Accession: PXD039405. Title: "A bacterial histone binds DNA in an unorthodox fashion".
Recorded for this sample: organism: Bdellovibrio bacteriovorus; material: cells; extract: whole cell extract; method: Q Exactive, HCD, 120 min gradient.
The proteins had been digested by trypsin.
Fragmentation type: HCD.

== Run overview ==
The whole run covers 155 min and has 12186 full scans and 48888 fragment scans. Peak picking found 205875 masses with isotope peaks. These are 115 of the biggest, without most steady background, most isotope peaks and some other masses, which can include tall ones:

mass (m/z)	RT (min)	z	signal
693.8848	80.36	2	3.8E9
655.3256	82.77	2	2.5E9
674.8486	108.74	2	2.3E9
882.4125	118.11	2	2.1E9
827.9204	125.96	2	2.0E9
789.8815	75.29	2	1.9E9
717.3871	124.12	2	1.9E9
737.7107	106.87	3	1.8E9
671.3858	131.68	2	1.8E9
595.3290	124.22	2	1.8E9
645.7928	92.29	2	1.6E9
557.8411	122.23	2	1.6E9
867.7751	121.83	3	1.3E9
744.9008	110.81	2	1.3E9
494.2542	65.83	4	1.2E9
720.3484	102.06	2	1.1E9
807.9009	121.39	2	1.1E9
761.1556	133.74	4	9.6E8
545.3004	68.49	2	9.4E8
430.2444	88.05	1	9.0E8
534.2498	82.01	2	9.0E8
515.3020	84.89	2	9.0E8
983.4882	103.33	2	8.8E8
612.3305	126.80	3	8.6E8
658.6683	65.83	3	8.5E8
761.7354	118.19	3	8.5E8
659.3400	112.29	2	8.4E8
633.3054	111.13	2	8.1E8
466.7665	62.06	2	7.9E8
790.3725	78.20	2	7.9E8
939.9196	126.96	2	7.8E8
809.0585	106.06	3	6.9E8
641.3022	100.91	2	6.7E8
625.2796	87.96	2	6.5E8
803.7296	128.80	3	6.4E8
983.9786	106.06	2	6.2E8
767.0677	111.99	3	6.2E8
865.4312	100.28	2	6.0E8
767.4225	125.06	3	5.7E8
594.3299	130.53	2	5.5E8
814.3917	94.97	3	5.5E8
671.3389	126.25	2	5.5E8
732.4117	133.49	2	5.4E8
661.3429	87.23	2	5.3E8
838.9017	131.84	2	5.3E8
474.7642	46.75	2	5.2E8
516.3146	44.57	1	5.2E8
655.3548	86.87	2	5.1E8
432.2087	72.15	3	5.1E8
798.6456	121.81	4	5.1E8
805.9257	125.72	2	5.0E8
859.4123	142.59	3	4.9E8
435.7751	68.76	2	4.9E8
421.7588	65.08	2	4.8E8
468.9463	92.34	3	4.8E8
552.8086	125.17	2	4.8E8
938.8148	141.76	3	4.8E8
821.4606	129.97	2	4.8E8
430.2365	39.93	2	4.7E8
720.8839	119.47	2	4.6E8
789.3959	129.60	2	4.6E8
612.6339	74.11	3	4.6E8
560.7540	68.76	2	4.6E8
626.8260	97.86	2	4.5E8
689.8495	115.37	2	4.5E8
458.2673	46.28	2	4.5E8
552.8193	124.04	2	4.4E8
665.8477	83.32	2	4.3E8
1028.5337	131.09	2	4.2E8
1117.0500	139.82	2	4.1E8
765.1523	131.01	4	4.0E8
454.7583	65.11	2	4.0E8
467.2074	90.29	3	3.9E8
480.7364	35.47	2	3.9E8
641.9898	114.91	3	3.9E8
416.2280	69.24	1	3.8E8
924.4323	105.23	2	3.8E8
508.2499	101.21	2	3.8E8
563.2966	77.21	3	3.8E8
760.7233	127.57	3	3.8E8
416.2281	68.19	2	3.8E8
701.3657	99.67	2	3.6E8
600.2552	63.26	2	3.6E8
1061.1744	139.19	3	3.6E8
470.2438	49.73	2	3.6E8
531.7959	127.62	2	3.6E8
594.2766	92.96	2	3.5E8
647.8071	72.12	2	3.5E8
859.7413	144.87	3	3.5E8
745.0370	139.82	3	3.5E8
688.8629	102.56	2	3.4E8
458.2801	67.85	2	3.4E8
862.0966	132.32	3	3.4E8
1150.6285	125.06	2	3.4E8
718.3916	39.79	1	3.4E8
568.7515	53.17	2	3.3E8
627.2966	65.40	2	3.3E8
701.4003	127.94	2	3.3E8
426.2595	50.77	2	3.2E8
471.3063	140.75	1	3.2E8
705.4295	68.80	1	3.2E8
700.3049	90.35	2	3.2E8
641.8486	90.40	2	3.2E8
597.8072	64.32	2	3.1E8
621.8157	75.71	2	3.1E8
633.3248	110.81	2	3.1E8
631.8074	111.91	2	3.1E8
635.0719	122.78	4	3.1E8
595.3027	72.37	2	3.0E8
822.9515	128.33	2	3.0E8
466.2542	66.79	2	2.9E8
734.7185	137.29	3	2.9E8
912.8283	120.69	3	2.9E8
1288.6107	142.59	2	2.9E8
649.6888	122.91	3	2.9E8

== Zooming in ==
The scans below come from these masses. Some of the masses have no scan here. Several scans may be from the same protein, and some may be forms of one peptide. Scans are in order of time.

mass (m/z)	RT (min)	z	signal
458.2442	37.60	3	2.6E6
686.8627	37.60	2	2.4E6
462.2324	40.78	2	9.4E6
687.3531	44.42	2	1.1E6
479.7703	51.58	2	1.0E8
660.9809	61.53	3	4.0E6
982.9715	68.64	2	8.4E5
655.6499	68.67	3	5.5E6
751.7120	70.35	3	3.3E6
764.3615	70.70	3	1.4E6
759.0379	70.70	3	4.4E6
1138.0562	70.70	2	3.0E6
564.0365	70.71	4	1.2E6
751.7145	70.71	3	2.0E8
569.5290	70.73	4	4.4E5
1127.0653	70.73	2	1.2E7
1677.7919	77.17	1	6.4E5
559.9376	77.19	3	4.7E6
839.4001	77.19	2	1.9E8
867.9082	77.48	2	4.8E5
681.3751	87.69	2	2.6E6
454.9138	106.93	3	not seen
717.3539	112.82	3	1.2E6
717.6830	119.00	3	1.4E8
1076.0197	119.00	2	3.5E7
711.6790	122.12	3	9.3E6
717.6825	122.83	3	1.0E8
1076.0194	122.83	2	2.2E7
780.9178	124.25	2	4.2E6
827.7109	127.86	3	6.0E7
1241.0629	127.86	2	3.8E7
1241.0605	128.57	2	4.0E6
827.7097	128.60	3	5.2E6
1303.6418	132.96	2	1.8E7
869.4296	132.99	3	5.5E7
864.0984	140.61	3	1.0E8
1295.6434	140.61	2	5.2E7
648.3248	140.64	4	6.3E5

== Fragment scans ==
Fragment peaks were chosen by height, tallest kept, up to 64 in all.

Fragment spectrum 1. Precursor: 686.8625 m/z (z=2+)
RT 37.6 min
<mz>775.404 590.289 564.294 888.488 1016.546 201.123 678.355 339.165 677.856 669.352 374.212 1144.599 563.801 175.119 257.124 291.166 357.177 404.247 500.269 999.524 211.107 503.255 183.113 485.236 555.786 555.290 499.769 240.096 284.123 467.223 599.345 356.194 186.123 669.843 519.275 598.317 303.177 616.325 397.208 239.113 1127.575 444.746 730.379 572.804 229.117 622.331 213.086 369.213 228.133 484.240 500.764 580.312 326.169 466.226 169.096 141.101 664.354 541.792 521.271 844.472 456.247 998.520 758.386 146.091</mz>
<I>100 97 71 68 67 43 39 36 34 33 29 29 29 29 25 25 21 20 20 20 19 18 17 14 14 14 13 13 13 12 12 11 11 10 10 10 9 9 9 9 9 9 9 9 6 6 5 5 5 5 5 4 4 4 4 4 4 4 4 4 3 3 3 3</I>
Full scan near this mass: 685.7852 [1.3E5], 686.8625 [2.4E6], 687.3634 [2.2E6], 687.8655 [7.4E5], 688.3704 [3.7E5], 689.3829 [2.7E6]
Peak assignments: 175.119 [y_1 +R] | 303.177 [y_2 +Q] | 374.212 [y_3 +A] | 503.255 [y_4 +E] | 590.289 [y_5 +S] | 775.404 [y_6 +K[+57.0215]] | 888.488 [y_7 +L] | 444.746 [y_7++] | 1016.546 [y_8 +Q] | 1144.599 [y_9 +Q] | 572.804 [y_9++] | 622.331 [y_10++ +V] | 229.117 [b_2 +EV] | 357.177 [b_3 +Q] | 485.236 [b_4 +Q] | 598.317 [b_5 +L] | 999.524 [b_8 +K[+57.0215]SE] | 758.386 [y_6-NH3] | 998.520 [y_8-H2O] | 499.769 [y_8-H2O++] | 1127.575 [y_9-NH3] | 563.801 [y_9-H2O++] | 564.294 [y_9-NH3++] | 211.107 [b_2-H2O] | 339.165 [b_3-H2O] | 467.223 [b_4-H2O] | 580.312 [b_5-H2O] | 201.123 [a_2] | 677.856 [parent-H2O++] | 678.355 [parent-NH3++] | 228.133 [internal-VQ] | 257.124 [internal-QQ] | 356.194 [internal-VQQ]
Interpretation: EVQQLK[+57.0215]SEAQR
Match confidence: 0.90
Other contenders: n/a
From: Flagellin (fliC2, Q6H8R6)

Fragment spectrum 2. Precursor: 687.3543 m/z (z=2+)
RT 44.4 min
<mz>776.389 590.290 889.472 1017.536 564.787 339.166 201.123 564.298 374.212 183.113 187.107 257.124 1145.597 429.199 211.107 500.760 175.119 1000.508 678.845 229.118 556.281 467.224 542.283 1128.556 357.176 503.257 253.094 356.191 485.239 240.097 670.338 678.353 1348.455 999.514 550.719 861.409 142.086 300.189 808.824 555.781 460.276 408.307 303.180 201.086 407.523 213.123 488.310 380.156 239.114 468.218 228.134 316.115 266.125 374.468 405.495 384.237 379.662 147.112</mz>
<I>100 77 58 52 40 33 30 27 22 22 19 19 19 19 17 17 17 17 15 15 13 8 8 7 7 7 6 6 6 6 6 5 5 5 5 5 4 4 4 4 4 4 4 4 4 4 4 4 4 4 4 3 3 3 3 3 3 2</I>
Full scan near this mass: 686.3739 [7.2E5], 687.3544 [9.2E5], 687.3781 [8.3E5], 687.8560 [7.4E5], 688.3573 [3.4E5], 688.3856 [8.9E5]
Relative to scan 1, this peptide measures about 0.98 Da heavier. Recurring here: scan 1's b_2, b_3, b_4, y_1, y_2, y_3, y_4 and y_5. Moved by the same mass: scan 1's b_8 to 1000.508, y_6 to 776.389, y_7 to 889.472, y_8 to 1017.536, y_9 to 1145.597.
Peak assignments: 175.119 [y_1 +R] | 303.180 [y_2 +Q] | 374.212 [y_3 +A] | 503.257 [y_4 +E] | 590.290 [y_5 +S] | 776.389 [y_6 +K[+58.0055]] | 889.472 [y_7 +L] | 1017.536 [y_8 +Q] | 1145.597 [y_9 +Q] | 229.118 [b_2 +EV] | 357.176 [b_3 +Q] | 485.239 [b_4 +Q] | 1000.508 [b_8] | 500.760 [b_8++] | 999.514 [y_8-H2O] | 1128.556 [y_9-NH3] | 564.298 [y_9-H2O++] | 564.787 [y_9-NH3++] | 211.107 [b_2-H2O] | 339.166 [b_3-H2O] | 467.224 [b_4-H2O] | 201.123 [a_2] | 678.353 [parent-H2O++] | 678.845 [parent-NH3++] | 201.086 [internal-EA] | 228.134 [internal-VQ] | 257.124 [internal-QQ] | 356.191 [internal-VQQ]
Interpretation: EVQQLK[+58.0055]SEAQR
Match confidence: 0.75
Other contenders: n/a
From: Flagellin (fliC2, Q6H8R6), if the peptide is right

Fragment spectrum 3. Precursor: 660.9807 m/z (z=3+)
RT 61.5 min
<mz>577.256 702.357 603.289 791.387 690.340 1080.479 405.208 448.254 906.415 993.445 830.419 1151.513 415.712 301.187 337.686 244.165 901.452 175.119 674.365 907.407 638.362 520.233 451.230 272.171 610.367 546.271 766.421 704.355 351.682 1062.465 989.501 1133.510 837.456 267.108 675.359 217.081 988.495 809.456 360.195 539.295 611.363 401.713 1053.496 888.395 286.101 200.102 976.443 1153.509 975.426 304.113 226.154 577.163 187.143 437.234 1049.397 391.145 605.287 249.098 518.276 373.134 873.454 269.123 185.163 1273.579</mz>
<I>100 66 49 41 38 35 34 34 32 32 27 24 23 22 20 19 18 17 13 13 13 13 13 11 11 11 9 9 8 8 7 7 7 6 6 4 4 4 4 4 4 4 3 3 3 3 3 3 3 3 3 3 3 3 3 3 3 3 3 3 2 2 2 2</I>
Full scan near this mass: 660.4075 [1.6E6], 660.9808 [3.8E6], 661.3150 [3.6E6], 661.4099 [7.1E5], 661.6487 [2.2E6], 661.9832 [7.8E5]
Peak assignments: 175.119 [y_1 +R] | 405.208 [y_3 +TE] | 520.233 [y_4 +D] | 577.256 [y_5 +G] | 690.340 [y_6 +I] | 791.387 [y_7 +T] | 906.415 [y_8 +D] | 993.445 [y_9 +S] | 1080.479 [y_10 +S] | 1151.513 [y_11 +A] | 546.271 [b_4] | 603.289 [b_5 +G] | 702.357 [b_6 +V] | 351.682 [b_6++] | 830.419 [b_7 +Q] | 415.712 [b_7++] | 901.452 [b_8 +A] | 451.230 [b_8++] | 888.395 [y_8-H2O] | 975.426 [y_9-H2O] | 1062.465 [y_10-H2O] | 1133.510 [y_11-H2O] | 539.295 [b_5-CH4SO] | 638.362 [b_6-CH4SO] | 766.421 [b_7-CH4SO] | 837.456 [b_8-CH4SO] | 1273.579 [b_12-H2O] | 518.276 [a_4] | 674.365 [a_6] | 873.454 [a_8] | 200.102 [internal-QA] | 217.081 [internal-DT] | 286.101 [internal-SDT-H2O] | 304.113 [internal-SDT] | 391.145 [internal-SSDT]
Interpretation: M[+15.9949]RELGVQASSDTIGDTER
Match confidence: 0.99
Other contenders: n/a
From: Flagellin (fliC2, Q6H8R6)

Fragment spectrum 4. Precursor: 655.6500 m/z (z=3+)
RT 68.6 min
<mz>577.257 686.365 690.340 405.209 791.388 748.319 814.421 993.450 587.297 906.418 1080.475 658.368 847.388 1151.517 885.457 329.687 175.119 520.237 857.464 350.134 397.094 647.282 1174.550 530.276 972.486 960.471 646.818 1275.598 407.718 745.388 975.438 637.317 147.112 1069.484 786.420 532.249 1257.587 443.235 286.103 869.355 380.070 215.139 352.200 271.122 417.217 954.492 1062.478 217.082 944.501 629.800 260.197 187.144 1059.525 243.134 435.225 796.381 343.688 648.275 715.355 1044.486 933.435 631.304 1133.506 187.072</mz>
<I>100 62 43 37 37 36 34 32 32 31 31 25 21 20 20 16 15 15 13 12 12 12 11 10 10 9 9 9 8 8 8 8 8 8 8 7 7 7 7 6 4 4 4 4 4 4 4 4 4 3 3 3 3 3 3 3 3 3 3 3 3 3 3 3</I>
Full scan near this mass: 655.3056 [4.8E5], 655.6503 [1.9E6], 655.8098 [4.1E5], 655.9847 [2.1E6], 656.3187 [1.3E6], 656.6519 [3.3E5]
Against scan 3, the neutral mass is about 15.99 Da lighter. Recurring here: scan 3's y_4, y_5, y_6, y_7, y_8, y_9, y_10 and y_11. Moved by the same mass, divided by the ion's charge: scan 3's b_4 to 530.276, b_5 to 587.297, b_6 to 686.365, b_6++ to 343.688, b_7 to 814.421.
Peak assignments: 175.119 [y_1 +R] | 405.209 [y_3 +TE] | 520.237 [y_4 +D] | 577.257 [y_5 +G] | 690.340 [y_6 +I] | 791.388 [y_7 +T] | 906.418 [y_8 +D] | 993.450 [y_9 +S] | 1080.475 [y_10 +S] | 1151.517 [y_11 +A] | 530.276 [b_4] | 587.297 [b_5 +G] | 686.365 [b_6 +V] | 343.688 [b_6++] | 814.421 [b_7 +Q] | 407.718 [b_7++] | 885.457 [b_8 +A] | 443.235 [b_8++] | 972.486 [b_9 +S] | 1059.525 [b_10 +S] | 1174.550 [b_11 +D] | 1275.598 [b_12 +T] | 975.438 [y_9-H2O] | 1062.478 [y_10-H2O] | 1133.506 [y_11-H2O] | 271.122 [b_2-NH3] | 954.492 [b_9-H2O] | 1257.587 [b_12-H2O] | 658.368 [a_6] | 857.464 [a_8] | 944.501 [a_9] | 187.144 [internal-TI-CO] | 215.139 [internal-TI] | 217.082 [internal-DT] | 243.134 [internal-EL]
Interpretation: MRELGVQASSDTIGDTER
Match confidence: 0.99
Other contenders: n/a
From: Flagellin (fliC2, Q6H8R6)

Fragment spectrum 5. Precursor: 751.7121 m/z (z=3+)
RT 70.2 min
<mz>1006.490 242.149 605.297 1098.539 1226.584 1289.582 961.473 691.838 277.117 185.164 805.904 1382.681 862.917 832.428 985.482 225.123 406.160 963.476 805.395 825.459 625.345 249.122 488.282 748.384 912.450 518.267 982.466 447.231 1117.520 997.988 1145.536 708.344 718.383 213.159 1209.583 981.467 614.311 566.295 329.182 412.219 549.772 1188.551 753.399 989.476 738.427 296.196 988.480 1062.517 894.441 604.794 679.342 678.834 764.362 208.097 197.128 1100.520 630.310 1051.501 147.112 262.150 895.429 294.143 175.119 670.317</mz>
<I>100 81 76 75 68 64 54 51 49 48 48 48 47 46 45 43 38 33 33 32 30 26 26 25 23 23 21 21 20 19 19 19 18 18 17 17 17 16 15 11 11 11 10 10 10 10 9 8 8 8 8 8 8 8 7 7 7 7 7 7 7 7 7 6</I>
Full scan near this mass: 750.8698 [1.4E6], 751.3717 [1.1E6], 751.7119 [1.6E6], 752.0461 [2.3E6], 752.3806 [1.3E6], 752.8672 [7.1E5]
Peak assignments: 175.119 [y_1 +R] | 262.150 [y_2 +S] | 447.231 [y_4 +AN] | 518.267 [y_5 +A] | 605.297 [y_6 +S] | 718.383 [y_7 +I] | 832.428 [y_8 +N] | 961.473 [y_9 +E] | 1098.539 [y_10 +H] | 549.772 [y_10++] | 1226.584 [y_11 +Q] | 1382.681 [y_13 +GV] | 691.838 [y_13++] | 748.384 [y_14++ +L] | 805.395 [y_15++ +N] | 862.917 [y_16++ +D] | 912.450 [y_17++ +V] | 1006.490 [y_19++ +ST] | 242.149 [b_2 +LQ] | 329.182 [b_3 +S] | 294.143 [y_6-H2O++] | 604.794 [y_11-H2O++] | 997.988 [y_19-NH3++] | 225.123 [b_2-NH3] | 412.219 [b_4-H2O] | 895.429 [b_17-NH3++] | 805.904 [y_15++ isotope]
Interpretation: LQSTVDNLGVQHENISAANSR
Match confidence: 0.99
Other contenders: n/a
From: Flagellin (fliC2, Q6H8R6)

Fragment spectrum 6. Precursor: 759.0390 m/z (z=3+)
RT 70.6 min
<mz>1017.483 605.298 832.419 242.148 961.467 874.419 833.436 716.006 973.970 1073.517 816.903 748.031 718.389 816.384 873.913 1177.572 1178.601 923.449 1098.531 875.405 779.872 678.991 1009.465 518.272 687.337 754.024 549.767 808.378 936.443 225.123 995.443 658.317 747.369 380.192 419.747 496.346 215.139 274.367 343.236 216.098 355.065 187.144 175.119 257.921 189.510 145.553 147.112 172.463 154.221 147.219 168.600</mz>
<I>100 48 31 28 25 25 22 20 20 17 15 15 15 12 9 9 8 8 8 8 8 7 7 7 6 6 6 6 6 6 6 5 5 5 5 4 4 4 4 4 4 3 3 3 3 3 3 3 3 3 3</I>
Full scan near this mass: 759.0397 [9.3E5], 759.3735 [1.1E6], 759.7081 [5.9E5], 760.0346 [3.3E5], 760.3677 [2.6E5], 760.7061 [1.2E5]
Against scan 5, the neutral mass is about 21.98 Da heavier. Recurring here: that scan's y_1, y_5, y_6, y_7, y_8, y_9, y_10 and y_10++. Moved by the same mass, divided by the ion's charge: scan 5's y_16++ to 873.913, y_17++ to 923.449, y_19++ to 1017.483.
Peak assignments: 175.119 [y_1 +R] | 518.272 [y_5] | 605.298 [y_6 +S] | 718.389 [y_7 +I] | 832.419 [y_8 +N] | 961.467 [y_9 +E] | 1098.531 [y_10 +H] | 549.767 [y_10++] | 873.913 [y_16++] | 923.449 [y_17++ +V] | 973.970 [y_18++ +T] | 1017.483 [y_19++ +S] | 242.148 [b_2 +LQ] | 1177.572 [b_11] | 225.123 [b_2-NH3] | 216.098 [internal-QS]
Interpretation: LQSTVDNLGVQHENISAANSR, carrying a sodium ion in place of a proton (+21.982 Da) at an undetermined site
Match confidence: 0.90
Other contenders: n/a
From: Flagellin (fliC2, Q6H8R6)

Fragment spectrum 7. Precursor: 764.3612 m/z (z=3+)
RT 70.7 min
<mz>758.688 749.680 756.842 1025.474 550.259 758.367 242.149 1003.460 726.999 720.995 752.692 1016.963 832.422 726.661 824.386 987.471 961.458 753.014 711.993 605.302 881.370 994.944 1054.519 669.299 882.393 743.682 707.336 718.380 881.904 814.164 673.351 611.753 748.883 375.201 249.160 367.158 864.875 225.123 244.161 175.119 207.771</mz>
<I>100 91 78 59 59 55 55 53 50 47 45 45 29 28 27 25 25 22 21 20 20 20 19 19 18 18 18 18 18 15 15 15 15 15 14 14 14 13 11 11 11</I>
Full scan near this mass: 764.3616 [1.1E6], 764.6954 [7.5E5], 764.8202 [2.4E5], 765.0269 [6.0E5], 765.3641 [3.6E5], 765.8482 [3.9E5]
Peak assignments: 175.119 [y_1 +R] | 605.302 [y_6] | 718.380 [y_7 +I] | 832.422 [y_8 +N] | 824.386 [y_15++] | 881.904 [y_16++ +D] | 1025.474 [y_19++ +STV] | 726.661 [y_20+++ +Q] | 242.149 [b_2 +LQ] | 758.367 [b_7] | 1016.963 [y_19-NH3++] | 225.123 [b_2-NH3] | 758.688 [parent-NH3+++] | 726.999 [y_20+++ isotope]
Interpretation: LQSTVDNLGVQHENISAANSR, carrying a calcium ion in place of two protons (+37.947 Da) at an undetermined site
Match confidence: 0.40
Other contenders: n/a
From: Flagellin (fliC2, Q6H8R6), if the peptide is right

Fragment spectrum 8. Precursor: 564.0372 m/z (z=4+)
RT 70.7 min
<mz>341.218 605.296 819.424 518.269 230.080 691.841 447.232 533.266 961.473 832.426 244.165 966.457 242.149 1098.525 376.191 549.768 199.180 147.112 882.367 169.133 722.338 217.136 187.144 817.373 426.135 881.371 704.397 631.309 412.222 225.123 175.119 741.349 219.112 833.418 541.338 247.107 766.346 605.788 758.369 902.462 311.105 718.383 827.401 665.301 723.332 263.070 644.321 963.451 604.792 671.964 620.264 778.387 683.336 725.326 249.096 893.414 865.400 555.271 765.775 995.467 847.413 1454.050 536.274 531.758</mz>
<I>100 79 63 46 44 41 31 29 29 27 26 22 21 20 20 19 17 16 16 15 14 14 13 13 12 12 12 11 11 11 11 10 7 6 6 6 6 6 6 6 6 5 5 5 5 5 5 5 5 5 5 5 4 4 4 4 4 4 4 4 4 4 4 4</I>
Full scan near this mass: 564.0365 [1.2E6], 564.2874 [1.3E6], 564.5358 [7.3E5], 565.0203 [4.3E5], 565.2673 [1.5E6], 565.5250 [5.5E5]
The same neutral mass as scan 5, at another charge and at about the same time. Shared peaks include scan 5's y_5, y_6, y_7, y_8, y_9, y_10, y_10++ and y_13++.
Peak assignments: 175.119 [y_1 +R] | 376.191 [y_3 +NS] | 447.232 [y_4 +A] | 518.269 [y_5 +A] | 605.296 [y_6 +S] | 718.383 [y_7 +I] | 832.426 [y_8 +N] | 961.473 [y_9 +E] | 1098.525 [y_10 +H] | 549.768 [y_10++] | 691.841 [y_13++ +GVQ] | 242.149 [b_2 +LQ] | 644.321 [b_6] | 758.369 [b_7 +N] | 604.792 [y_11-H2O++] | 683.336 [y_13-NH3++] | 225.123 [b_2-NH3] | 412.222 [b_4-H2O] | 741.349 [b_7-NH3]
Interpretation: LQSTVDNLGVQHENISAANSR
Match confidence: 0.99
Other contenders: n/a
From: Flagellin (fliC2, Q6H8R6)

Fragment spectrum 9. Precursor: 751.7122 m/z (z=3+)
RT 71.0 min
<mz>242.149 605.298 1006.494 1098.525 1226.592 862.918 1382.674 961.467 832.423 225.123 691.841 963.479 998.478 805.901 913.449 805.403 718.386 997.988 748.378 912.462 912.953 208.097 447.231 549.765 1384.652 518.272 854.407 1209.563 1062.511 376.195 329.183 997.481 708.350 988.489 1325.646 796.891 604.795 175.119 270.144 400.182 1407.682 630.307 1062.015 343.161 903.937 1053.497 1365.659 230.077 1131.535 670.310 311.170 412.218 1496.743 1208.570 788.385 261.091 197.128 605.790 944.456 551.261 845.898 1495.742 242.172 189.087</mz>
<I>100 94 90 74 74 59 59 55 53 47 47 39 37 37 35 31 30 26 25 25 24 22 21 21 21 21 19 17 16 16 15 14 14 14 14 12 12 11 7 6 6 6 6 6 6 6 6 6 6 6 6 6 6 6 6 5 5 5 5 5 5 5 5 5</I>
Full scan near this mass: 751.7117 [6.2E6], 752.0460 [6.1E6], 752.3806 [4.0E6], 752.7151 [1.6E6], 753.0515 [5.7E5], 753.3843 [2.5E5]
The same precursor as scan 5. The peaks in common include scan 5's y_11, y_13, y_13++, y_14++, y_15++, y_16++, y_17++ and y_19++.
Peak assignments: 175.119 [y_1 +R] | 376.195 [y_3 +NS] | 447.231 [y_4 +A] | 518.272 [y_5 +A] | 605.298 [y_6 +S] | 718.386 [y_7 +I] | 832.423 [y_8 +N] | 961.467 [y_9 +E] | 1098.525 [y_10 +H] | 549.765 [y_10++] | 1226.592 [y_11 +Q] | 1325.646 [y_12 +V] | 1382.674 [y_13 +G] | 691.841 [y_13++] | 1495.742 [y_14 +L] | 748.378 [y_14++] | 805.403 [y_15++ +N] | 862.918 [y_16++ +D] | 912.462 [y_17++ +V] | 1006.494 [y_19++ +ST] | 242.149 [b_2 +LQ] | 329.183 [b_3 +S] | 903.937 [b_17++] | 944.456 [y_9-NH3] | 1208.570 [y_11-H2O] | 1209.563 [y_11-NH3] | 604.795 [y_11-H2O++] | 1365.659 [y_13-NH3] | 796.891 [y_15-NH3++] | 854.407 [y_16-NH3++] | 997.481 [y_19-H2O++] | 997.988 [y_19-NH3++] | 1062.015 [y_20-NH3++] | 225.123 [b_2-NH3] | 311.170 [b_3-H2O] | 412.218 [b_4-H2O] | 189.087 [internal-ST] | 230.077 [internal-DN] | 343.161 [internal-DNL] | 400.182 [internal-DNLG] | 805.901 [y_15++ isotope] | 1062.511 [y_20-NH3++ isotope] | 1496.743 [y_14 isotope]
Interpretation: LQSTVDNLGVQHENISAANSR
Match confidence: 0.99
Other contenders: n/a
From: Flagellin (fliC2, Q6H8R6)

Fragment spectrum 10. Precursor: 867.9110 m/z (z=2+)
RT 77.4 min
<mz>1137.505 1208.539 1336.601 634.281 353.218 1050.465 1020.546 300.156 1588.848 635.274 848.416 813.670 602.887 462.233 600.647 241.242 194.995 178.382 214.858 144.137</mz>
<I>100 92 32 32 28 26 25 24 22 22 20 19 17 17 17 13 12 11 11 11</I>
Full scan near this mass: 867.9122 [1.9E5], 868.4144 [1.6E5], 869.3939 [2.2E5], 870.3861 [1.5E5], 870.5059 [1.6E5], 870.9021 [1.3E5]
Peak assignments: 462.233 [y_3 +TE[+57.0215]R] | 634.281 [y_5 +GD] | 848.416 [y_7 +TI] | 1050.465 [y_9 +SD] | 1137.505 [y_10 +S] | 1208.539 [y_11 +A] | 1336.601 [y_12 +Q] | 300.156 [b_3 +ELG]
Interpretation: ELGVQASSDTIGDTE[+57.0215]R
Match confidence: 0.70
Other contenders: n/a
From: Flagellin (fliC2, Q6H8R6), if the peptide is right

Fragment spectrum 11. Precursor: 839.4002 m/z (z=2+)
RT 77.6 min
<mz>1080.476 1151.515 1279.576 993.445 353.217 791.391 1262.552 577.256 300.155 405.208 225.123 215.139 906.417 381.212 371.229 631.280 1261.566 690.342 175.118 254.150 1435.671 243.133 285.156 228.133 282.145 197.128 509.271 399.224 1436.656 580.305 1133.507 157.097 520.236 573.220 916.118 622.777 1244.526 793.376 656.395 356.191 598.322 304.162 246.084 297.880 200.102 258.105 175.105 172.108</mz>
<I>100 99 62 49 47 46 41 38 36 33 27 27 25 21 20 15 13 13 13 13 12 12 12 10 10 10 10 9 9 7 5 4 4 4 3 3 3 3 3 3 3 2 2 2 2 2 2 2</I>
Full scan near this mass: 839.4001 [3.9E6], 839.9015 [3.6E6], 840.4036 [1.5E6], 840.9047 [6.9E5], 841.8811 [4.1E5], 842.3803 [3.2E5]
Compared with scan 4, this peptide measures about 287.14 Da lighter. Recurring here: scan 4's y_4, y_5, y_6, y_7, y_8, y_9, y_10 and y_11. Shifted by that mass: that scan's b_4 to 243.133 (b_2 here), b_5 to 300.155 (b_3 here), b_6 to 399.224 (b_4 here), b_8 to 598.322 (b_6 here).
Peak assignments: 175.118 [y_1 +R] | 304.162 [y_2 +E] | 405.208 [y_3 +T] | 520.236 [y_4 +D] | 577.256 [y_5 +G] | 690.342 [y_6 +I] | 791.391 [y_7 +T] | 906.417 [y_8 +D] | 993.445 [y_9 +S] | 1080.476 [y_10 +S] | 1151.515 [y_11 +A] | 1279.576 [y_12 +Q] | 1435.671 [y_14 +GV] | 243.133 [b_2 +EL] | 300.155 [b_3 +G] | 399.224 [b_4 +V] | 598.322 [b_6 +QA] | 1133.507 [y_11-H2O] | 1261.566 [y_12-H2O] | 1262.552 [y_12-NH3] | 631.280 [y_12-H2O++] | 225.123 [b_2-H2O] | 282.145 [b_3-H2O] | 381.212 [b_4-H2O] | 509.271 [b_5-H2O] | 580.305 [b_6-H2O] | 215.139 [a_2] | 371.229 [a_4] | 157.097 [internal-GV] | 172.108 [internal-QA-CO] | 200.102 [internal-QA] | 228.133 [internal-VQ] | 285.156 [internal-GVQ] | 356.191 [internal-GVQA]
Interpretation: ELGVQASSDTIGDTER
Match confidence: 0.99
Other contenders: n/a
From: Flagellin (fliC2, Q6H8R6)

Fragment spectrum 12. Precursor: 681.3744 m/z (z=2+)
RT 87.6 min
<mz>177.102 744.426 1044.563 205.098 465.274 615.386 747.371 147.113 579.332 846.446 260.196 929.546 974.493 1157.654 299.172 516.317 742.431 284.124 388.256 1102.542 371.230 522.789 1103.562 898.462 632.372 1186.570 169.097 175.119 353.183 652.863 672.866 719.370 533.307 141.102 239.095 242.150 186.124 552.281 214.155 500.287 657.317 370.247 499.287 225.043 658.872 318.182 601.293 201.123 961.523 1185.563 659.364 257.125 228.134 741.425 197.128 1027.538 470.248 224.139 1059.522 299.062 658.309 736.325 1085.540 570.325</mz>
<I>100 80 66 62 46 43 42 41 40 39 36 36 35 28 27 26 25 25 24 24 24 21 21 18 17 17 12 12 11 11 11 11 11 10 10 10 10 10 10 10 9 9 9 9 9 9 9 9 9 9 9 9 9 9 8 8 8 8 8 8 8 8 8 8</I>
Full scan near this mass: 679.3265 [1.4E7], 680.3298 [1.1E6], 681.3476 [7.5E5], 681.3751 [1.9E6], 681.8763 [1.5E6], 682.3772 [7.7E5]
Peak assignments: 147.113 [y_1 +K] | 260.196 [y_2 +L] | 388.256 [y_3 +Q] | 516.317 [y_4 +Q] | 615.386 [y_5 +V] | 744.426 [y_6 +E] | 929.546 [y_7 +K[+57.0215]] | 465.274 [y_7++] | 1044.563 [y_8 +D] | 522.789 [y_8++] | 1157.654 [y_9 +L] | 579.332 [y_9++] | 652.863 [y_10++ +F] | 205.098 [b_2 +GF] | 318.182 [b_3 +L] | 747.371 [b_6 +DK[+57.0215]E] | 846.446 [b_7 +V] | 974.493 [b_8 +Q] | 1102.542 [b_9 +Q] | 370.247 [y_3-H2O] | 371.230 [y_3-NH3] | 499.287 [y_4-NH3] | 1027.538 [y_8-NH3] | 570.325 [y_9-H2O++] | 601.293 [b_5-NH3] | 1085.540 [b_9-NH3] | 177.102 [a_2] | 719.370 [a_6] | 672.866 [parent-NH3++] | 214.155 [internal-QL-CO] | 228.134 [internal-VQ] | 242.150 [internal-QL] | 257.125 [internal-QQ]
Interpretation: GFLDK[+57.0215]EVQQLK
Match confidence: 0.75
Other contenders: n/a
From: Flagellin (fliC2, Q6H8R6), if the peptide is right

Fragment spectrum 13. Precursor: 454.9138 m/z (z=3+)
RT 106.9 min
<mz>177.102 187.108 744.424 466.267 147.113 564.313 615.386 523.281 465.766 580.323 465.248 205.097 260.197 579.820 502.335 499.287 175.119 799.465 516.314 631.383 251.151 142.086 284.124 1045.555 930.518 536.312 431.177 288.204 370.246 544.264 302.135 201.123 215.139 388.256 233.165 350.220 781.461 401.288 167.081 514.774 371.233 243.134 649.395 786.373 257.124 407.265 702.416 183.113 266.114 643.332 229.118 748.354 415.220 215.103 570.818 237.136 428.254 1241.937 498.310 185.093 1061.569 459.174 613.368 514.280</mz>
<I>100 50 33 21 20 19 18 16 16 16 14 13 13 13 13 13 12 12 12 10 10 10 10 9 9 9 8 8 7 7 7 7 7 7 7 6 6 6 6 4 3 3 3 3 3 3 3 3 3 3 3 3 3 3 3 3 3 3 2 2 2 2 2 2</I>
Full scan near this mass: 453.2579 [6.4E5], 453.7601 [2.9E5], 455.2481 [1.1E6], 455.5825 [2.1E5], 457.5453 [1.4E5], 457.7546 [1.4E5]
Peak assignments: 147.113 [y_1 +K] | 260.197 [y_2 +L] | 388.256 [y_3 +Q] | 516.314 [y_4 +Q] | 615.386 [y_5 +V] | 744.424 [y_6 +E] | 930.518 [y_7 +K[+58.0055]] | 465.766 [y_7++] | 1045.555 [y_8 +D] | 523.281 [y_8++] | 579.820 [y_9++ +L] | 205.097 [b_2 +GF] | 748.354 [b_6] | 370.246 [y_3-H2O] | 371.233 [y_3-NH3] | 499.287 [y_4-NH3] | 514.280 [y_8-H2O++] | 570.818 [y_9-H2O++] | 177.102 [a_2] | 201.123 [internal-LD-CO] | 229.118 [internal-LD] | 257.124 [internal-QQ] | 302.135 [internal-DK[+58.0055]] | 415.220 [internal-LDK[+58.0055]] | 431.177 [internal-DK[+58.0055]E] | 544.264 [internal-LDK[+58.0055]E] | 580.323 [y_9++ isotope]
Interpretation: GFLDK[+58.0055]EVQQLK
Match confidence: 0.75
Other contenders: n/a
From: Flagellin (fliC2, Q6H8R6), if the peptide is right

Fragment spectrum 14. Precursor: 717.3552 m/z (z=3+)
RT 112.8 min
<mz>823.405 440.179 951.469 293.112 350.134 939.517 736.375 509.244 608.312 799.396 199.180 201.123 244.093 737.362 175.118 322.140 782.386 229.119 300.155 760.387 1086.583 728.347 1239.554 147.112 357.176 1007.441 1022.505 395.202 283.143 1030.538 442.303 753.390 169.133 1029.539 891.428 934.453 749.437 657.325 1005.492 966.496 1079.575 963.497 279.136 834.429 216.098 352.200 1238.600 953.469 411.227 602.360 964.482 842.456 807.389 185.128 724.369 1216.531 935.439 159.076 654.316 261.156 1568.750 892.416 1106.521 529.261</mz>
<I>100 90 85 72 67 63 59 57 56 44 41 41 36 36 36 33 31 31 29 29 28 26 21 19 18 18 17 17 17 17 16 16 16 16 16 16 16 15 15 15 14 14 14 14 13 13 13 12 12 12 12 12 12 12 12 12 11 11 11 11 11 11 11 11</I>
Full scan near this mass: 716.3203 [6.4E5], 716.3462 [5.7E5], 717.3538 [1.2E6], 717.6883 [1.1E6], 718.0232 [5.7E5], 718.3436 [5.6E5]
Peak assignments: 175.118 [y_1 +R] | 395.202 [y_3 +GY] | 509.244 [y_4 +N] | 608.312 [y_5 +V] | 736.375 [y_6 +Q] | 823.405 [y_7 +S] | 951.469 [y_8 +Q] | 1022.505 [y_9 +A] | 1238.600 [y_11 +DT] | 159.076 [b_2 +TG] | 657.325 [b_7] | 728.347 [b_8 +A] | 799.396 [b_9 +A] | 934.453 [y_8-NH3] | 1005.492 [y_9-NH3] | 1106.521 [y_10-NH3] | 300.155 [internal-DAL]
Interpretation: TGAQDALAAIDTAQSQVNGYR
Match confidence: 0.99
Other contenders: n/a
From: Flagellin (fliC2, Q6H8R6)

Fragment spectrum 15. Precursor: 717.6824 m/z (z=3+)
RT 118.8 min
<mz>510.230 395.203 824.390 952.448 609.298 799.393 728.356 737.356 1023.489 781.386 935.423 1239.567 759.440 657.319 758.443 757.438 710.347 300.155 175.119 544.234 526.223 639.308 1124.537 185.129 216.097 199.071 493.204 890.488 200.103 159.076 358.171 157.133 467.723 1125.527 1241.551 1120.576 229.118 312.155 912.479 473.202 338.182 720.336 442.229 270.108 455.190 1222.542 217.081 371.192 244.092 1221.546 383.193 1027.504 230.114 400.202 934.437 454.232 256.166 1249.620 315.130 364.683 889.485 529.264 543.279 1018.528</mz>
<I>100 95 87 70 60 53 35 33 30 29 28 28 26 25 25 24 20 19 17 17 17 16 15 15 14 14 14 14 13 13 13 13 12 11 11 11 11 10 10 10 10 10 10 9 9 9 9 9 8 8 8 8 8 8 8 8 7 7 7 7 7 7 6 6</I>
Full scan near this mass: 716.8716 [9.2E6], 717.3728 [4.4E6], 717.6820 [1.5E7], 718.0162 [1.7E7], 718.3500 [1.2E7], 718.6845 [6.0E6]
Compared with scan 14, this peptide measures about 0.98 Da heavier. The peaks in common include that scan's b_2, b_7, b_8, b_9, y_1 and y_3. Moved by the same mass: that scan's y_4 to 510.230, y_5 to 609.298, y_6 to 737.356, y_7 to 824.390, y_8 to 952.448.
Peak assignments: 175.119 [y_1 +R] | 338.182 [y_2 +Y] | 395.203 [y_3 +G] | 510.230 [y_4 +N[+0.9840]] | 609.298 [y_5 +V] | 737.356 [y_6 +Q] | 824.390 [y_7 +S] | 952.448 [y_8 +Q] | 1023.489 [y_9 +A] | 1124.537 [y_10 +T] | 1239.567 [y_11 +D] | 159.076 [b_2 +TG] | 230.114 [b_3 +A] | 358.171 [b_4 +Q] | 473.202 [b_5 +D] | 544.234 [b_6 +A] | 657.319 [b_7 +L] | 728.356 [b_8 +A] | 799.393 [b_9 +A] | 912.479 [b_10 +I] | 1027.504 [b_11 +D] | 493.204 [y_4-NH3] | 720.336 [y_6-NH3] | 934.437 [y_8-H2O] | 935.423 [y_8-NH3] | 467.723 [y_8-H2O++] | 1221.546 [y_11-H2O] | 1222.542 [y_11-NH3] | 455.190 [b_5-H2O] | 526.223 [b_6-H2O] | 639.308 [b_7-H2O] | 710.347 [b_8-H2O] | 781.386 [b_9-H2O] | 157.133 [internal-AL-CO] | 185.129 [internal-AL] | 199.071 [internal-DT-H2O] | 200.103 [internal-AQ] | 216.097 [internal-QS] | 217.081 [internal-DT] | 229.118 [internal-ID] | 244.092 [internal-QD] | 256.166 [internal-ALA] | 300.155 [internal-DAL] | 315.130 [internal-AQD] | 371.192 [internal-DALA]
Interpretation: TGAQDALAAIDTAQSQVN[+0.9840]GYR
Match confidence: 0.99
Other contenders: n/a
From: Flagellin (fliC2, Q6H8R6)

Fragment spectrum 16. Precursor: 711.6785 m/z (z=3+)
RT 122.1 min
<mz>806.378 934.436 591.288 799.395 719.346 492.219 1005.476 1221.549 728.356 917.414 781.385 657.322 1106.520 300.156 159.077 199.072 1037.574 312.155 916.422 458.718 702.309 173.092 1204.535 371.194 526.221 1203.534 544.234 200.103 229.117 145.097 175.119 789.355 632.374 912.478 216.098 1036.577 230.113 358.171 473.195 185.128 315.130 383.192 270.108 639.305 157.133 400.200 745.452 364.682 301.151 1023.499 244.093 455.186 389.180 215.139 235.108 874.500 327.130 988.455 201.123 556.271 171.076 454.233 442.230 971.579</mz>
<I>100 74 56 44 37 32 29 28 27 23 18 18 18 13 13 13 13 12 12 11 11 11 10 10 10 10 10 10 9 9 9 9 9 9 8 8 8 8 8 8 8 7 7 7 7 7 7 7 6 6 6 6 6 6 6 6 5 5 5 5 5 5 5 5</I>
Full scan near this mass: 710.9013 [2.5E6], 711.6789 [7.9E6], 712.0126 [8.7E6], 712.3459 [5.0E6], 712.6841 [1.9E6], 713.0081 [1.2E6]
Relative to scan 14, the neutral mass is about 17.03 Da lighter. The peaks in common include that scan's b_2, b_7, b_8, b_9 and y_1. Shifted by that mass: that scan's y_4 to 492.219, y_5 to 591.288, y_6 to 719.346, y_7 to 806.378, y_8 to 934.436.
Peak assignments: 175.119 [y_1 +R] | 492.219 [y_4 +N[-17.0265]GY] | 591.288 [y_5 +V] | 719.346 [y_6 +Q] | 806.378 [y_7 +S] | 934.436 [y_8 +Q] | 1005.476 [y_9 +A] | 1106.520 [y_10 +T] | 1221.549 [y_11 +D] | 159.077 [b_2 +TG] | 230.113 [b_3 +A] | 358.171 [b_4 +Q] | 473.195 [b_5 +D] | 544.234 [b_6 +A] | 657.322 [b_7 +L] | 728.356 [b_8 +A] | 799.395 [b_9 +A] | 912.478 [b_10 +I] | 789.355 [y_7-NH3] | 916.422 [y_8-H2O] | 917.414 [y_8-NH3] | 458.718 [y_8-H2O++] | 988.455 [y_9-NH3] | 1203.534 [y_11-H2O] | 455.186 [b_5-H2O] | 526.221 [b_6-H2O] | 639.305 [b_7-H2O] | 781.385 [b_9-H2O] | 145.097 [internal-TA-CO] | 157.133 [internal-AL-CO] | 173.092 [internal-TA] | 185.128 [internal-AL] | 200.103 [internal-AQ] | 201.123 [internal-ID-CO] | 216.098 [internal-QS] | 229.117 [internal-ID] | 244.093 [internal-QD] | 300.156 [internal-DAL] | 301.151 [internal-TAQ] | 315.130 [internal-AQD] | 371.194 [internal-DALA] | 1204.535 [y_11-H2O isotope]
Interpretation: TGAQDALAAIDTAQSQVN[-17.0265]GYR
Match confidence: 0.70
Other contenders: n/a
From: Flagellin (fliC2, Q6H8R6), if the peptide is right

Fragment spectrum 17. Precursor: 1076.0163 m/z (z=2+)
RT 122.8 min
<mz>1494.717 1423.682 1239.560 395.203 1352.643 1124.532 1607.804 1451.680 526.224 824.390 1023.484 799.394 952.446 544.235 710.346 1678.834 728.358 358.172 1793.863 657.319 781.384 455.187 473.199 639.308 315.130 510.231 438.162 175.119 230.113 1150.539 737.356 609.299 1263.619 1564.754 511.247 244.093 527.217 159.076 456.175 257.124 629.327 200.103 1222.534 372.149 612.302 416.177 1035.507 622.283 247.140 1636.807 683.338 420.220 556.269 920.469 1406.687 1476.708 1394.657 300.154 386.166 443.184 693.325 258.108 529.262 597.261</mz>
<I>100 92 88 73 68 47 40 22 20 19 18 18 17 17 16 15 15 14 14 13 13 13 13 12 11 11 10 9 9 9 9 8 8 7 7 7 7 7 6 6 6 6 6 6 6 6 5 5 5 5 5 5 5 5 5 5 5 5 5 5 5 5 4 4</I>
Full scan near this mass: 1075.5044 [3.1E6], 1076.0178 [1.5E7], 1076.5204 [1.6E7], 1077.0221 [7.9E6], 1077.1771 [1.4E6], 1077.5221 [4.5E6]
Same neutral mass as scan 15, at another charge, but 4 min later. Shared peaks include that scan's y_4, y_5, y_6, y_7, y_8, y_9, y_10 and y_11.
Peak assignments: 175.119 [y_1 +R] | 395.203 [y_3 +GY] | 510.231 [y_4 +N[+0.9840]] | 609.299 [y_5 +V] | 737.356 [y_6 +Q] | 824.390 [y_7 +S] | 952.446 [y_8 +Q] | 1023.484 [y_9 +A] | 1124.532 [y_10 +T] | 1239.560 [y_11 +D] | 1352.643 [y_12 +I] | 1423.682 [y_13 +A] | 1494.717 [y_14 +A] | 1607.804 [y_15 +L] | 1678.834 [y_16 +A] | 1793.863 [y_17 +D] | 159.076 [b_2 +TG] | 230.113 [b_3 +A] | 358.172 [b_4 +Q] | 473.199 [b_5 +D] | 544.235 [b_6 +A] | 657.319 [b_7 +L] | 728.358 [b_8 +A] | 799.394 [b_9 +A] | 1222.534 [y_11-NH3] | 1476.708 [y_14-H2O] | 455.187 [b_5-H2O] | 456.175 [b_5-NH3] | 526.224 [b_6-H2O] | 639.308 [b_7-H2O] | 710.346 [b_8-H2O] | 781.384 [b_9-H2O] | 629.327 [a_7] | 200.103 [internal-AQ] | 244.093 [internal-QD] | 257.124 [internal-GAQ] | 300.154 [internal-DAL] | 315.130 [internal-AQD] | 372.149 [internal-GAQD] | 386.166 [internal-AQDA] | 416.177 [internal-DTAQ]
Interpretation: TGAQDALAAIDTAQSQVN[+0.9840]GYR
Match confidence: 0.99
Other contenders: n/a
From: Flagellin (fliC2, Q6H8R6)

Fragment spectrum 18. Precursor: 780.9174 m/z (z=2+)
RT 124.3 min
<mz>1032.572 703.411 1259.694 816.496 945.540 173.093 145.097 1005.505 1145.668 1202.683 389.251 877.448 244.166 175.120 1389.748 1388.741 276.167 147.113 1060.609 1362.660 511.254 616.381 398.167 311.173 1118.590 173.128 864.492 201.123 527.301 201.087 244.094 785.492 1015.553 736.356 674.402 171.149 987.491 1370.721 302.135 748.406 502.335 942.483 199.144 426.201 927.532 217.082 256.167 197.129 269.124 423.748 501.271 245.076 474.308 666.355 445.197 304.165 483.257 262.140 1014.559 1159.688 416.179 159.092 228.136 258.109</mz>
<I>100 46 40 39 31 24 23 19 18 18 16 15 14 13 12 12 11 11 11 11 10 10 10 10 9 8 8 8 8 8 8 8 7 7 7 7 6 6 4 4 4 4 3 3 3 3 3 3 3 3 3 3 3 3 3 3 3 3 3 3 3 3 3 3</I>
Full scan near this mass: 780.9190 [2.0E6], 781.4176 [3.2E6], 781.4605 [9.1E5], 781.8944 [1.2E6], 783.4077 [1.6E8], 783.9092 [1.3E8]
Peak assignments: 175.120 [y_1 +R] | 276.167 [y_2 +T] | 389.251 [y_3 +L] | 502.335 [y_4 +I] | 616.381 [y_5 +N] | 703.411 [y_6 +S] | 816.496 [y_7 +I] | 945.540 [y_8 +E] | 1032.572 [y_9 +S] | 1202.683 [y_11 +GL] | 1259.694 [y_12 +G] | 1388.741 [y_13 +E] | 173.093 [b_2 +TA] | 302.135 [b_3 +E] | 416.179 [b_5 +GG] | 927.532 [y_8-H2O] | 1014.559 [y_9-H2O] | 1015.553 [y_9-NH3] | 1370.721 [y_13-H2O] | 398.167 [b_5-H2O] | 511.254 [b_6-H2O] | 145.097 [a_2] | 173.128 [internal-LS-CO] | 201.087 [internal-AE] | 201.123 [internal-LS] | 217.082 [internal-SE] | 228.136 [internal-NI] | 244.094 [internal-EGG] | 258.109 [internal-AEG] | 1389.748 [y_13 isotope]
Interpretation: TAEGGLSEISNILTR
Match confidence: 0.99
Other contenders: n/a
From: Flagellin (fliC2, Q6H8R6)

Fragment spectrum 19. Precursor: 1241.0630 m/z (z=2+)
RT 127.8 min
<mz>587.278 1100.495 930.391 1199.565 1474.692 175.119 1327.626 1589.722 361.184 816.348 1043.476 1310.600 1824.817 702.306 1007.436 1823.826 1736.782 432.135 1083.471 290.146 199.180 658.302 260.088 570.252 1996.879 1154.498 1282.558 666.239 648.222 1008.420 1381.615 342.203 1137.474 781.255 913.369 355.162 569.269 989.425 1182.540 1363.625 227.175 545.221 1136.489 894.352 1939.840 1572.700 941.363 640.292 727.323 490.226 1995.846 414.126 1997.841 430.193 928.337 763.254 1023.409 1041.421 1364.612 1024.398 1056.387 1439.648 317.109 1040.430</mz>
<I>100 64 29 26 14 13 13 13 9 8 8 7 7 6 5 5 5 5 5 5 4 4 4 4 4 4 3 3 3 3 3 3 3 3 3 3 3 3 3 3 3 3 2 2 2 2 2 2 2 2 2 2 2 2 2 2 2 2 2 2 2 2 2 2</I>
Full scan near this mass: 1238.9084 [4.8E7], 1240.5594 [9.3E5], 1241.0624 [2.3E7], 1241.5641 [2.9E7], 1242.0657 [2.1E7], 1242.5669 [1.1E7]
Peak assignments: 175.119 [y_1 +R] | 290.146 [y_2 +D] | 361.184 [y_3 +A] | 490.226 [y_4 +E] | 587.278 [y_5 +P] | 702.306 [y_6 +D] | 816.348 [y_7 +N] | 930.391 [y_8 +N] | 1043.476 [y_9 +I] | 1100.495 [y_10 +G] | 1199.565 [y_11 +V] | 1327.626 [y_12 +Q] | 1474.692 [y_13 +F] | 1589.722 [y_14 +D] | 1736.782 [y_15 +F] | 1823.826 [y_16 +S] | 227.175 [b_2 +LL] | 342.203 [b_3 +D] | 658.302 [b_7] | 1007.436 [b_10 +SFD] | 1154.498 [b_11 +F] | 1282.558 [b_12 +Q] | 1381.615 [b_13 +V] | 569.269 [y_5-H2O] | 570.252 [y_5-NH3] | 913.369 [y_8-NH3] | 1083.471 [y_10-NH3] | 1182.540 [y_11-NH3] | 1310.600 [y_12-NH3] | 1572.700 [y_14-NH3] | 640.292 [b_7-H2O] | 727.323 [b_8-H2O] | 989.425 [b_10-H2O] | 1136.489 [b_11-H2O] | 1363.625 [b_13-H2O] | 1364.612 [b_13-NH3] | 199.180 [a_2] | 260.088 [internal-DGS] | 317.109 [internal-DGSG] | 1824.817 [y_16 isotope]
Interpretation: LLDGSGDSFDFQVGINNDPEADR
Match confidence: 0.99
Other contenders: n/a
From: Flagellin (fliC2, Q6H8R6)

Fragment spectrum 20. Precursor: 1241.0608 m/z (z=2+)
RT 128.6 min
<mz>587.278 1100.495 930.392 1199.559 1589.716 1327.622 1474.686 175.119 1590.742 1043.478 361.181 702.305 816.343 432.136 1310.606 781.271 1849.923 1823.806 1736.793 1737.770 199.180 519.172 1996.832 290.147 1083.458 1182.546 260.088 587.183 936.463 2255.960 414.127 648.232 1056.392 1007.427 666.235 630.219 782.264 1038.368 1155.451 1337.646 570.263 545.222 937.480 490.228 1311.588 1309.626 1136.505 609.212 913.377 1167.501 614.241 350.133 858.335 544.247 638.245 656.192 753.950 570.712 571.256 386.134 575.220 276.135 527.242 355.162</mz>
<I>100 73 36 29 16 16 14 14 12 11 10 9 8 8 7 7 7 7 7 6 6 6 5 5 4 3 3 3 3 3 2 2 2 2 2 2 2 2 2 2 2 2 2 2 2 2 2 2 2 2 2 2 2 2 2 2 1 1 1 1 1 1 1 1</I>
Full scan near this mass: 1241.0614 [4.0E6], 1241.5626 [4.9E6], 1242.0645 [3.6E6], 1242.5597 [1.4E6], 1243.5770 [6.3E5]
The same precursor as scan 19. Shared peaks include that scan's y_9, y_10, y_11, y_12, y_13, y_14, y_15 and y_16.
Peak assignments: 175.119 [y_1 +R] | 290.147 [y_2 +D] | 361.181 [y_3 +A] | 490.228 [y_4 +E] | 587.278 [y_5 +P] | 702.305 [y_6 +D] | 816.343 [y_7 +N] | 930.392 [y_8 +N] | 1043.478 [y_9 +I] | 1100.495 [y_10 +G] | 1199.559 [y_11 +V] | 1327.622 [y_12 +Q] | 1474.686 [y_13 +F] | 1589.716 [y_14 +D] | 1736.793 [y_15 +F] | 1823.806 [y_16 +S] | 1007.427 [b_10] | 570.263 [y_5-NH3] | 913.377 [y_8-NH3] | 1083.458 [y_10-NH3] | 1182.546 [y_11-NH3] | 1309.626 [y_12-H2O] | 1310.606 [y_12-NH3] | 1136.505 [b_11-H2O] | 199.180 [a_2] | 260.088 [internal-DGS] | 276.135 [internal-FQ] | 350.133 [internal-DSF]
Interpretation: LLDGSGDSFDFQVGINNDPEADR
Match confidence: 0.99
Other contenders: n/a
From: Flagellin (fliC2, Q6H8R6)

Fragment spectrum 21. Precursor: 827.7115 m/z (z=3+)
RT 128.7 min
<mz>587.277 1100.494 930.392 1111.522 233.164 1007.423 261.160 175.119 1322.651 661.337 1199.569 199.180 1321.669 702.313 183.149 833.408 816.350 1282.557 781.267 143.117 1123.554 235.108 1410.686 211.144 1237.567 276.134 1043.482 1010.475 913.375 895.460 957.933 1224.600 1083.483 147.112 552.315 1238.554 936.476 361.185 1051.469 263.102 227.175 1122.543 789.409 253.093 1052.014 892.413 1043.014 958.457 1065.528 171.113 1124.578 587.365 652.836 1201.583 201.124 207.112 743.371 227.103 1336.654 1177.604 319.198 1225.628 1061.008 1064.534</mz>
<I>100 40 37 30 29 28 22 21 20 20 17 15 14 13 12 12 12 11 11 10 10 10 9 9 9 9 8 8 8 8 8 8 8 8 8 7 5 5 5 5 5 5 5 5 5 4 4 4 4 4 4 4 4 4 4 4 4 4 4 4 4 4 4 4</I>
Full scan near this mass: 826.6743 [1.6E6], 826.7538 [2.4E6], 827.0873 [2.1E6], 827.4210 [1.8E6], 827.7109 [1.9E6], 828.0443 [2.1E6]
Same neutral mass as scan 19, at another charge. The peaks in common include scan 19's y_3, y_5, y_6, y_7, y_8, y_9, y_10 and y_11.
Peak assignments: 175.119 [y_1 +R] | 361.185 [y_3 +AD] | 587.277 [y_5 +PE] | 702.313 [y_6 +D] | 816.350 [y_7 +N] | 930.392 [y_8 +N] | 1043.482 [y_9 +I] | 1100.494 [y_10 +G] | 1199.569 [y_11 +V] | 227.175 [b_2 +LL] | 892.413 [b_9] | 1007.423 [b_10 +D] | 1282.557 [b_12 +FQ] | 913.375 [y_8-NH3] | 1083.483 [y_10-NH3] | 199.180 [a_2] | 143.117 [internal-GI-CO] | 171.113 [internal-GI] | 207.112 [internal-SF-CO] | 227.103 [internal-PE] | 235.108 [internal-SF] | 263.102 [internal-FD] | 276.134 [internal-FQ]
Interpretation: LLDGSGDSFDFQVGINNDPEADR
Match confidence: 0.99
Other contenders: n/a
From: Flagellin (fliC2, Q6H8R6)

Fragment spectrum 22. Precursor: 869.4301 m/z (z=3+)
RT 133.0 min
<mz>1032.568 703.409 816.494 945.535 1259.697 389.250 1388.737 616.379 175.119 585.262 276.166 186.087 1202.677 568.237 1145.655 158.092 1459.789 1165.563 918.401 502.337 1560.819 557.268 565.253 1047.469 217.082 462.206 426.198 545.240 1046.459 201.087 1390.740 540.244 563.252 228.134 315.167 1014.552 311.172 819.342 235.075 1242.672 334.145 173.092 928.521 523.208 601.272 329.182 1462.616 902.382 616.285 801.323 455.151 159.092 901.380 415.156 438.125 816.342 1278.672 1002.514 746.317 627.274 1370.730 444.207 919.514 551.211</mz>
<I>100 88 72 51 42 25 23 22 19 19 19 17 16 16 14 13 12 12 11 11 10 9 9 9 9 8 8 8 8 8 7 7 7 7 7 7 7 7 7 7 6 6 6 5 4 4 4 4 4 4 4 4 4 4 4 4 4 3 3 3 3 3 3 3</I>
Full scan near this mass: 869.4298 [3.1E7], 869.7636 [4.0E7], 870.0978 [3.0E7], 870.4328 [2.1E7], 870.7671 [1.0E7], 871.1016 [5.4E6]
Compared with scan 18, the neutral mass is about 1045.45 Da heavier. Shared peaks include that scan's y_5, y_6, y_7, y_8, y_9, y_11, y_12 and y_13.
Peak assignments: 175.119 [y_1 +R] | 276.166 [y_2 +T] | 389.250 [y_3 +L] | 502.337 [y_4 +I] | 616.379 [y_5 +N] | 703.409 [y_6 +S] | 816.494 [y_7 +I] | 945.535 [y_8 +E] | 1032.568 [y_9 +S] | 1145.655 [y_10 +L] | 1202.677 [y_11 +G] | 1259.697 [y_12 +G] | 1388.737 [y_13 +E] | 1459.789 [y_14 +A] | 1560.819 [y_15 +T] | 186.087 [b_2 +NA] | 415.156 [b_4 +ND] | 585.262 [b_6 +GI] | 918.401 [b_9 +SM[+15.9949]V] | 1046.459 [b_10 +Q] | 1014.552 [y_9-H2O] | 1242.672 [y_12-NH3] | 1370.730 [y_13-H2O] | 1002.514 [y_19-H2O++] | 455.151 [b_5-NH3] | 568.237 [b_6-NH3] | 801.323 [b_8-H2O] | 901.380 [b_9-NH3] | 158.092 [a_2] | 557.268 [a_6] | 173.092 [internal-TA] | 201.087 [internal-AE] | 217.082 [internal-SE] | 228.134 [internal-VQ] | 235.075 [internal-SM[+15.9949]] | 311.172 [internal-VQT-H2O] | 315.167 [internal-ISN] | 329.182 [internal-VQT] | 334.145 [internal-SM[+15.9949]V] | 444.207 [internal-EISN] | 902.382 [b_9-NH3 isotope] | 1047.469 [b_10 isotope]
Interpretation: NANDGISM[+15.9949]VQTAEGGLSEISNILTR
Match confidence: 0.99
Other contenders: n/a
From: Flagellin (fliC2, Q6H8R6)

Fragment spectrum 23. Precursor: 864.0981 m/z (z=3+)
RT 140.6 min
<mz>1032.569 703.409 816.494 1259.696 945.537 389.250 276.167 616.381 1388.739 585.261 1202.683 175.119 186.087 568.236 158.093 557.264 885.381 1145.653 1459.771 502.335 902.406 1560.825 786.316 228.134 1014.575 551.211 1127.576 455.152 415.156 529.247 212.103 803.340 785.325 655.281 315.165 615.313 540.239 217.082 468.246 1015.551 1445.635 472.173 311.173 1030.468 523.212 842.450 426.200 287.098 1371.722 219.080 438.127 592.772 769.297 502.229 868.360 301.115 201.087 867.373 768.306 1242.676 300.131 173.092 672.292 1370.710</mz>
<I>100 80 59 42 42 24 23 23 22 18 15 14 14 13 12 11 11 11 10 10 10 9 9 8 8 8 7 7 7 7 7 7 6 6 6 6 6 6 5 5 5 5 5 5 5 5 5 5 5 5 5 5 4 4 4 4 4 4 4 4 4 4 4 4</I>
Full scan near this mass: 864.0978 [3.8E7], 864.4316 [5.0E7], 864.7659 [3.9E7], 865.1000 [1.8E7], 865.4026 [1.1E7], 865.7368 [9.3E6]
Relative to scan 22, the neutral mass is about 16.00 Da lighter. Shared peaks include scan 22's y_8, y_9, y_10, y_11, y_12, y_13, y_14 and y_15. Shifted by that mass: that scan's b_9 to 902.406, b_10 to 1030.468.
Peak assignments: 175.119 [y_1 +R] | 276.167 [y_2 +T] | 389.250 [y_3 +L] | 502.335 [y_4 +I] | 616.381 [y_5 +N] | 703.409 [y_6 +S] | 816.494 [y_7 +I] | 945.537 [y_8 +E] | 1032.569 [y_9 +S] | 1145.653 [y_10 +L] | 1202.683 [y_11 +G] | 1259.696 [y_12 +G] | 1388.739 [y_13 +E] | 1459.771 [y_14 +A] | 1560.825 [y_15 +T] | 186.087 [b_2 +NA] | 300.131 [b_3 +N] | 415.156 [b_4 +D] | 585.261 [b_6 +GI] | 672.292 [b_7 +S] | 803.340 [b_8 +M] | 902.406 [b_9 +V] | 1030.468 [b_10 +Q] | 1445.635 [b_15] | 1015.551 [y_9-NH3] | 1242.676 [y_12-NH3] | 1371.722 [y_13-NH3] | 455.152 [b_5-NH3] | 568.236 [b_6-NH3] | 785.325 [b_8-H2O] | 786.316 [b_8-NH3] | 885.381 [b_9-NH3] | 158.093 [a_2] | 557.264 [a_6] | 173.092 [internal-TA] | 201.087 [internal-AE] | 217.082 [internal-SE] | 219.080 [internal-SM] | 228.134 [internal-VQ] | 287.098 [internal-NDG] | 301.115 [internal-AND] | 315.165 [internal-ISN]
Interpretation: NANDGISMVQTAEGGLSEISNILTR
Match confidence: 0.99
Other contenders: n/a
From: Flagellin (fliC2, Q6H8R6)

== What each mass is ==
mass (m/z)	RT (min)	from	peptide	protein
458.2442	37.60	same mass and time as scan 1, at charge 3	EVQQLK[+57.0215]SEAQR	fliC2
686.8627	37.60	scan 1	EVQQLK[+57.0215]SEAQR	fliC2
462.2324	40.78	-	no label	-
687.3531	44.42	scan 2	EVQQLK[+58.0055]SEAQR (uncertain)	fliC2, if the peptide is right
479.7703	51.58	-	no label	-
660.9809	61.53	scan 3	M[+15.9949]RELGVQASSDTIGDTER	fliC2
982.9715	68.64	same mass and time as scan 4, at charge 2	MRELGVQASSDTIGDTER	fliC2
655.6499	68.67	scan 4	MRELGVQASSDTIGDTER	fliC2
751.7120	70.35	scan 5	LQSTVDNLGVQHENISAANSR	fliC2
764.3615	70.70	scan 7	LQSTVDNLGVQHENISAANSR with a calcium ion in place of two protons (+37.947 Da); the site is not settled (only a guess)	fliC2, if the peptide is right
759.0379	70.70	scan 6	LQSTVDNLGVQHENISAANSR with a sodium ion in place of a proton (+21.982 Da) (unlocalised)	fliC2
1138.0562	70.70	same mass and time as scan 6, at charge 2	LQSTVDNLGVQHENISAANSR plus a sodium ion in place of a proton (+21.982 Da), site not determined	fliC2
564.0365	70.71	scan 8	LQSTVDNLGVQHENISAANSR	fliC2
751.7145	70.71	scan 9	LQSTVDNLGVQHENISAANSR	fliC2
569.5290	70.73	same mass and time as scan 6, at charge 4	LQSTVDNLGVQHENISAANSR with a sodium ion in place of a proton (+21.982 Da); the site is not settled	fliC2
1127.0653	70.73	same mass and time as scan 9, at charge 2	LQSTVDNLGVQHENISAANSR	fliC2
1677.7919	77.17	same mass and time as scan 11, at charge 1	ELGVQASSDTIGDTER	fliC2
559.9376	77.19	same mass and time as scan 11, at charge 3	ELGVQASSDTIGDTER	fliC2
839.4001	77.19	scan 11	ELGVQASSDTIGDTER	fliC2
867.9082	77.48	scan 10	ELGVQASSDTIGDTE[+57.0215]R (uncertain)	fliC2, if the peptide is right
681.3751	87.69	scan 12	GFLDK[+57.0215]EVQQLK (uncertain)	fliC2, if the peptide is right
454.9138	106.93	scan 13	GFLDK[+58.0055]EVQQLK (uncertain)	fliC2, if the peptide is right
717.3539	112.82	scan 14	TGAQDALAAIDTAQSQVNGYR	fliC2
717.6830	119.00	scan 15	TGAQDALAAIDTAQSQVN[+0.9840]GYR	fliC2
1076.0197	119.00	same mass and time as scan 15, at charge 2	TGAQDALAAIDTAQSQVN[+0.9840]GYR	fliC2
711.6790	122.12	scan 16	TGAQDALAAIDTAQSQVN[-17.0265]GYR (uncertain)	fliC2, if the peptide is right
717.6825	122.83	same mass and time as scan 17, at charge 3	TGAQDALAAIDTAQSQVN[+0.9840]GYR	fliC2
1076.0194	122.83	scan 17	TGAQDALAAIDTAQSQVN[+0.9840]GYR	fliC2
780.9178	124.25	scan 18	TAEGGLSEISNILTR	fliC2
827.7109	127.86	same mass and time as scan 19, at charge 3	LLDGSGDSFDFQVGINNDPEADR	fliC2
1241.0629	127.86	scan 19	LLDGSGDSFDFQVGINNDPEADR	fliC2
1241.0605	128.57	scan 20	LLDGSGDSFDFQVGINNDPEADR	fliC2
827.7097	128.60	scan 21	LLDGSGDSFDFQVGINNDPEADR	fliC2
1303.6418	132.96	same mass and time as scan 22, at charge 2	NANDGISM[+15.9949]VQTAEGGLSEISNILTR	fliC2
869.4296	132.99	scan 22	NANDGISM[+15.9949]VQTAEGGLSEISNILTR	fliC2
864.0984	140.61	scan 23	NANDGISMVQTAEGGLSEISNILTR	fliC2
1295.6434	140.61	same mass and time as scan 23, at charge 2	NANDGISMVQTAEGGLSEISNILTR	fliC2
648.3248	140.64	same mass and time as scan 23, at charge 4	NANDGISMVQTAEGGLSEISNILTR	fliC2

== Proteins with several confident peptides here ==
- Scans 1, 3, 4, 5, 6, 8, 9, 11, 14, 15, 17, 18, 19, 20, 21, 22 and 23: 8 peptides of Flagellin (fliC2, Q6H8R6). These scans cover residues 67-109, 115-125, 137-159, 185-205 and 215-235 of its 277 residues. Scans 2, 7, 10, 12, 13 and 16 may belong here too.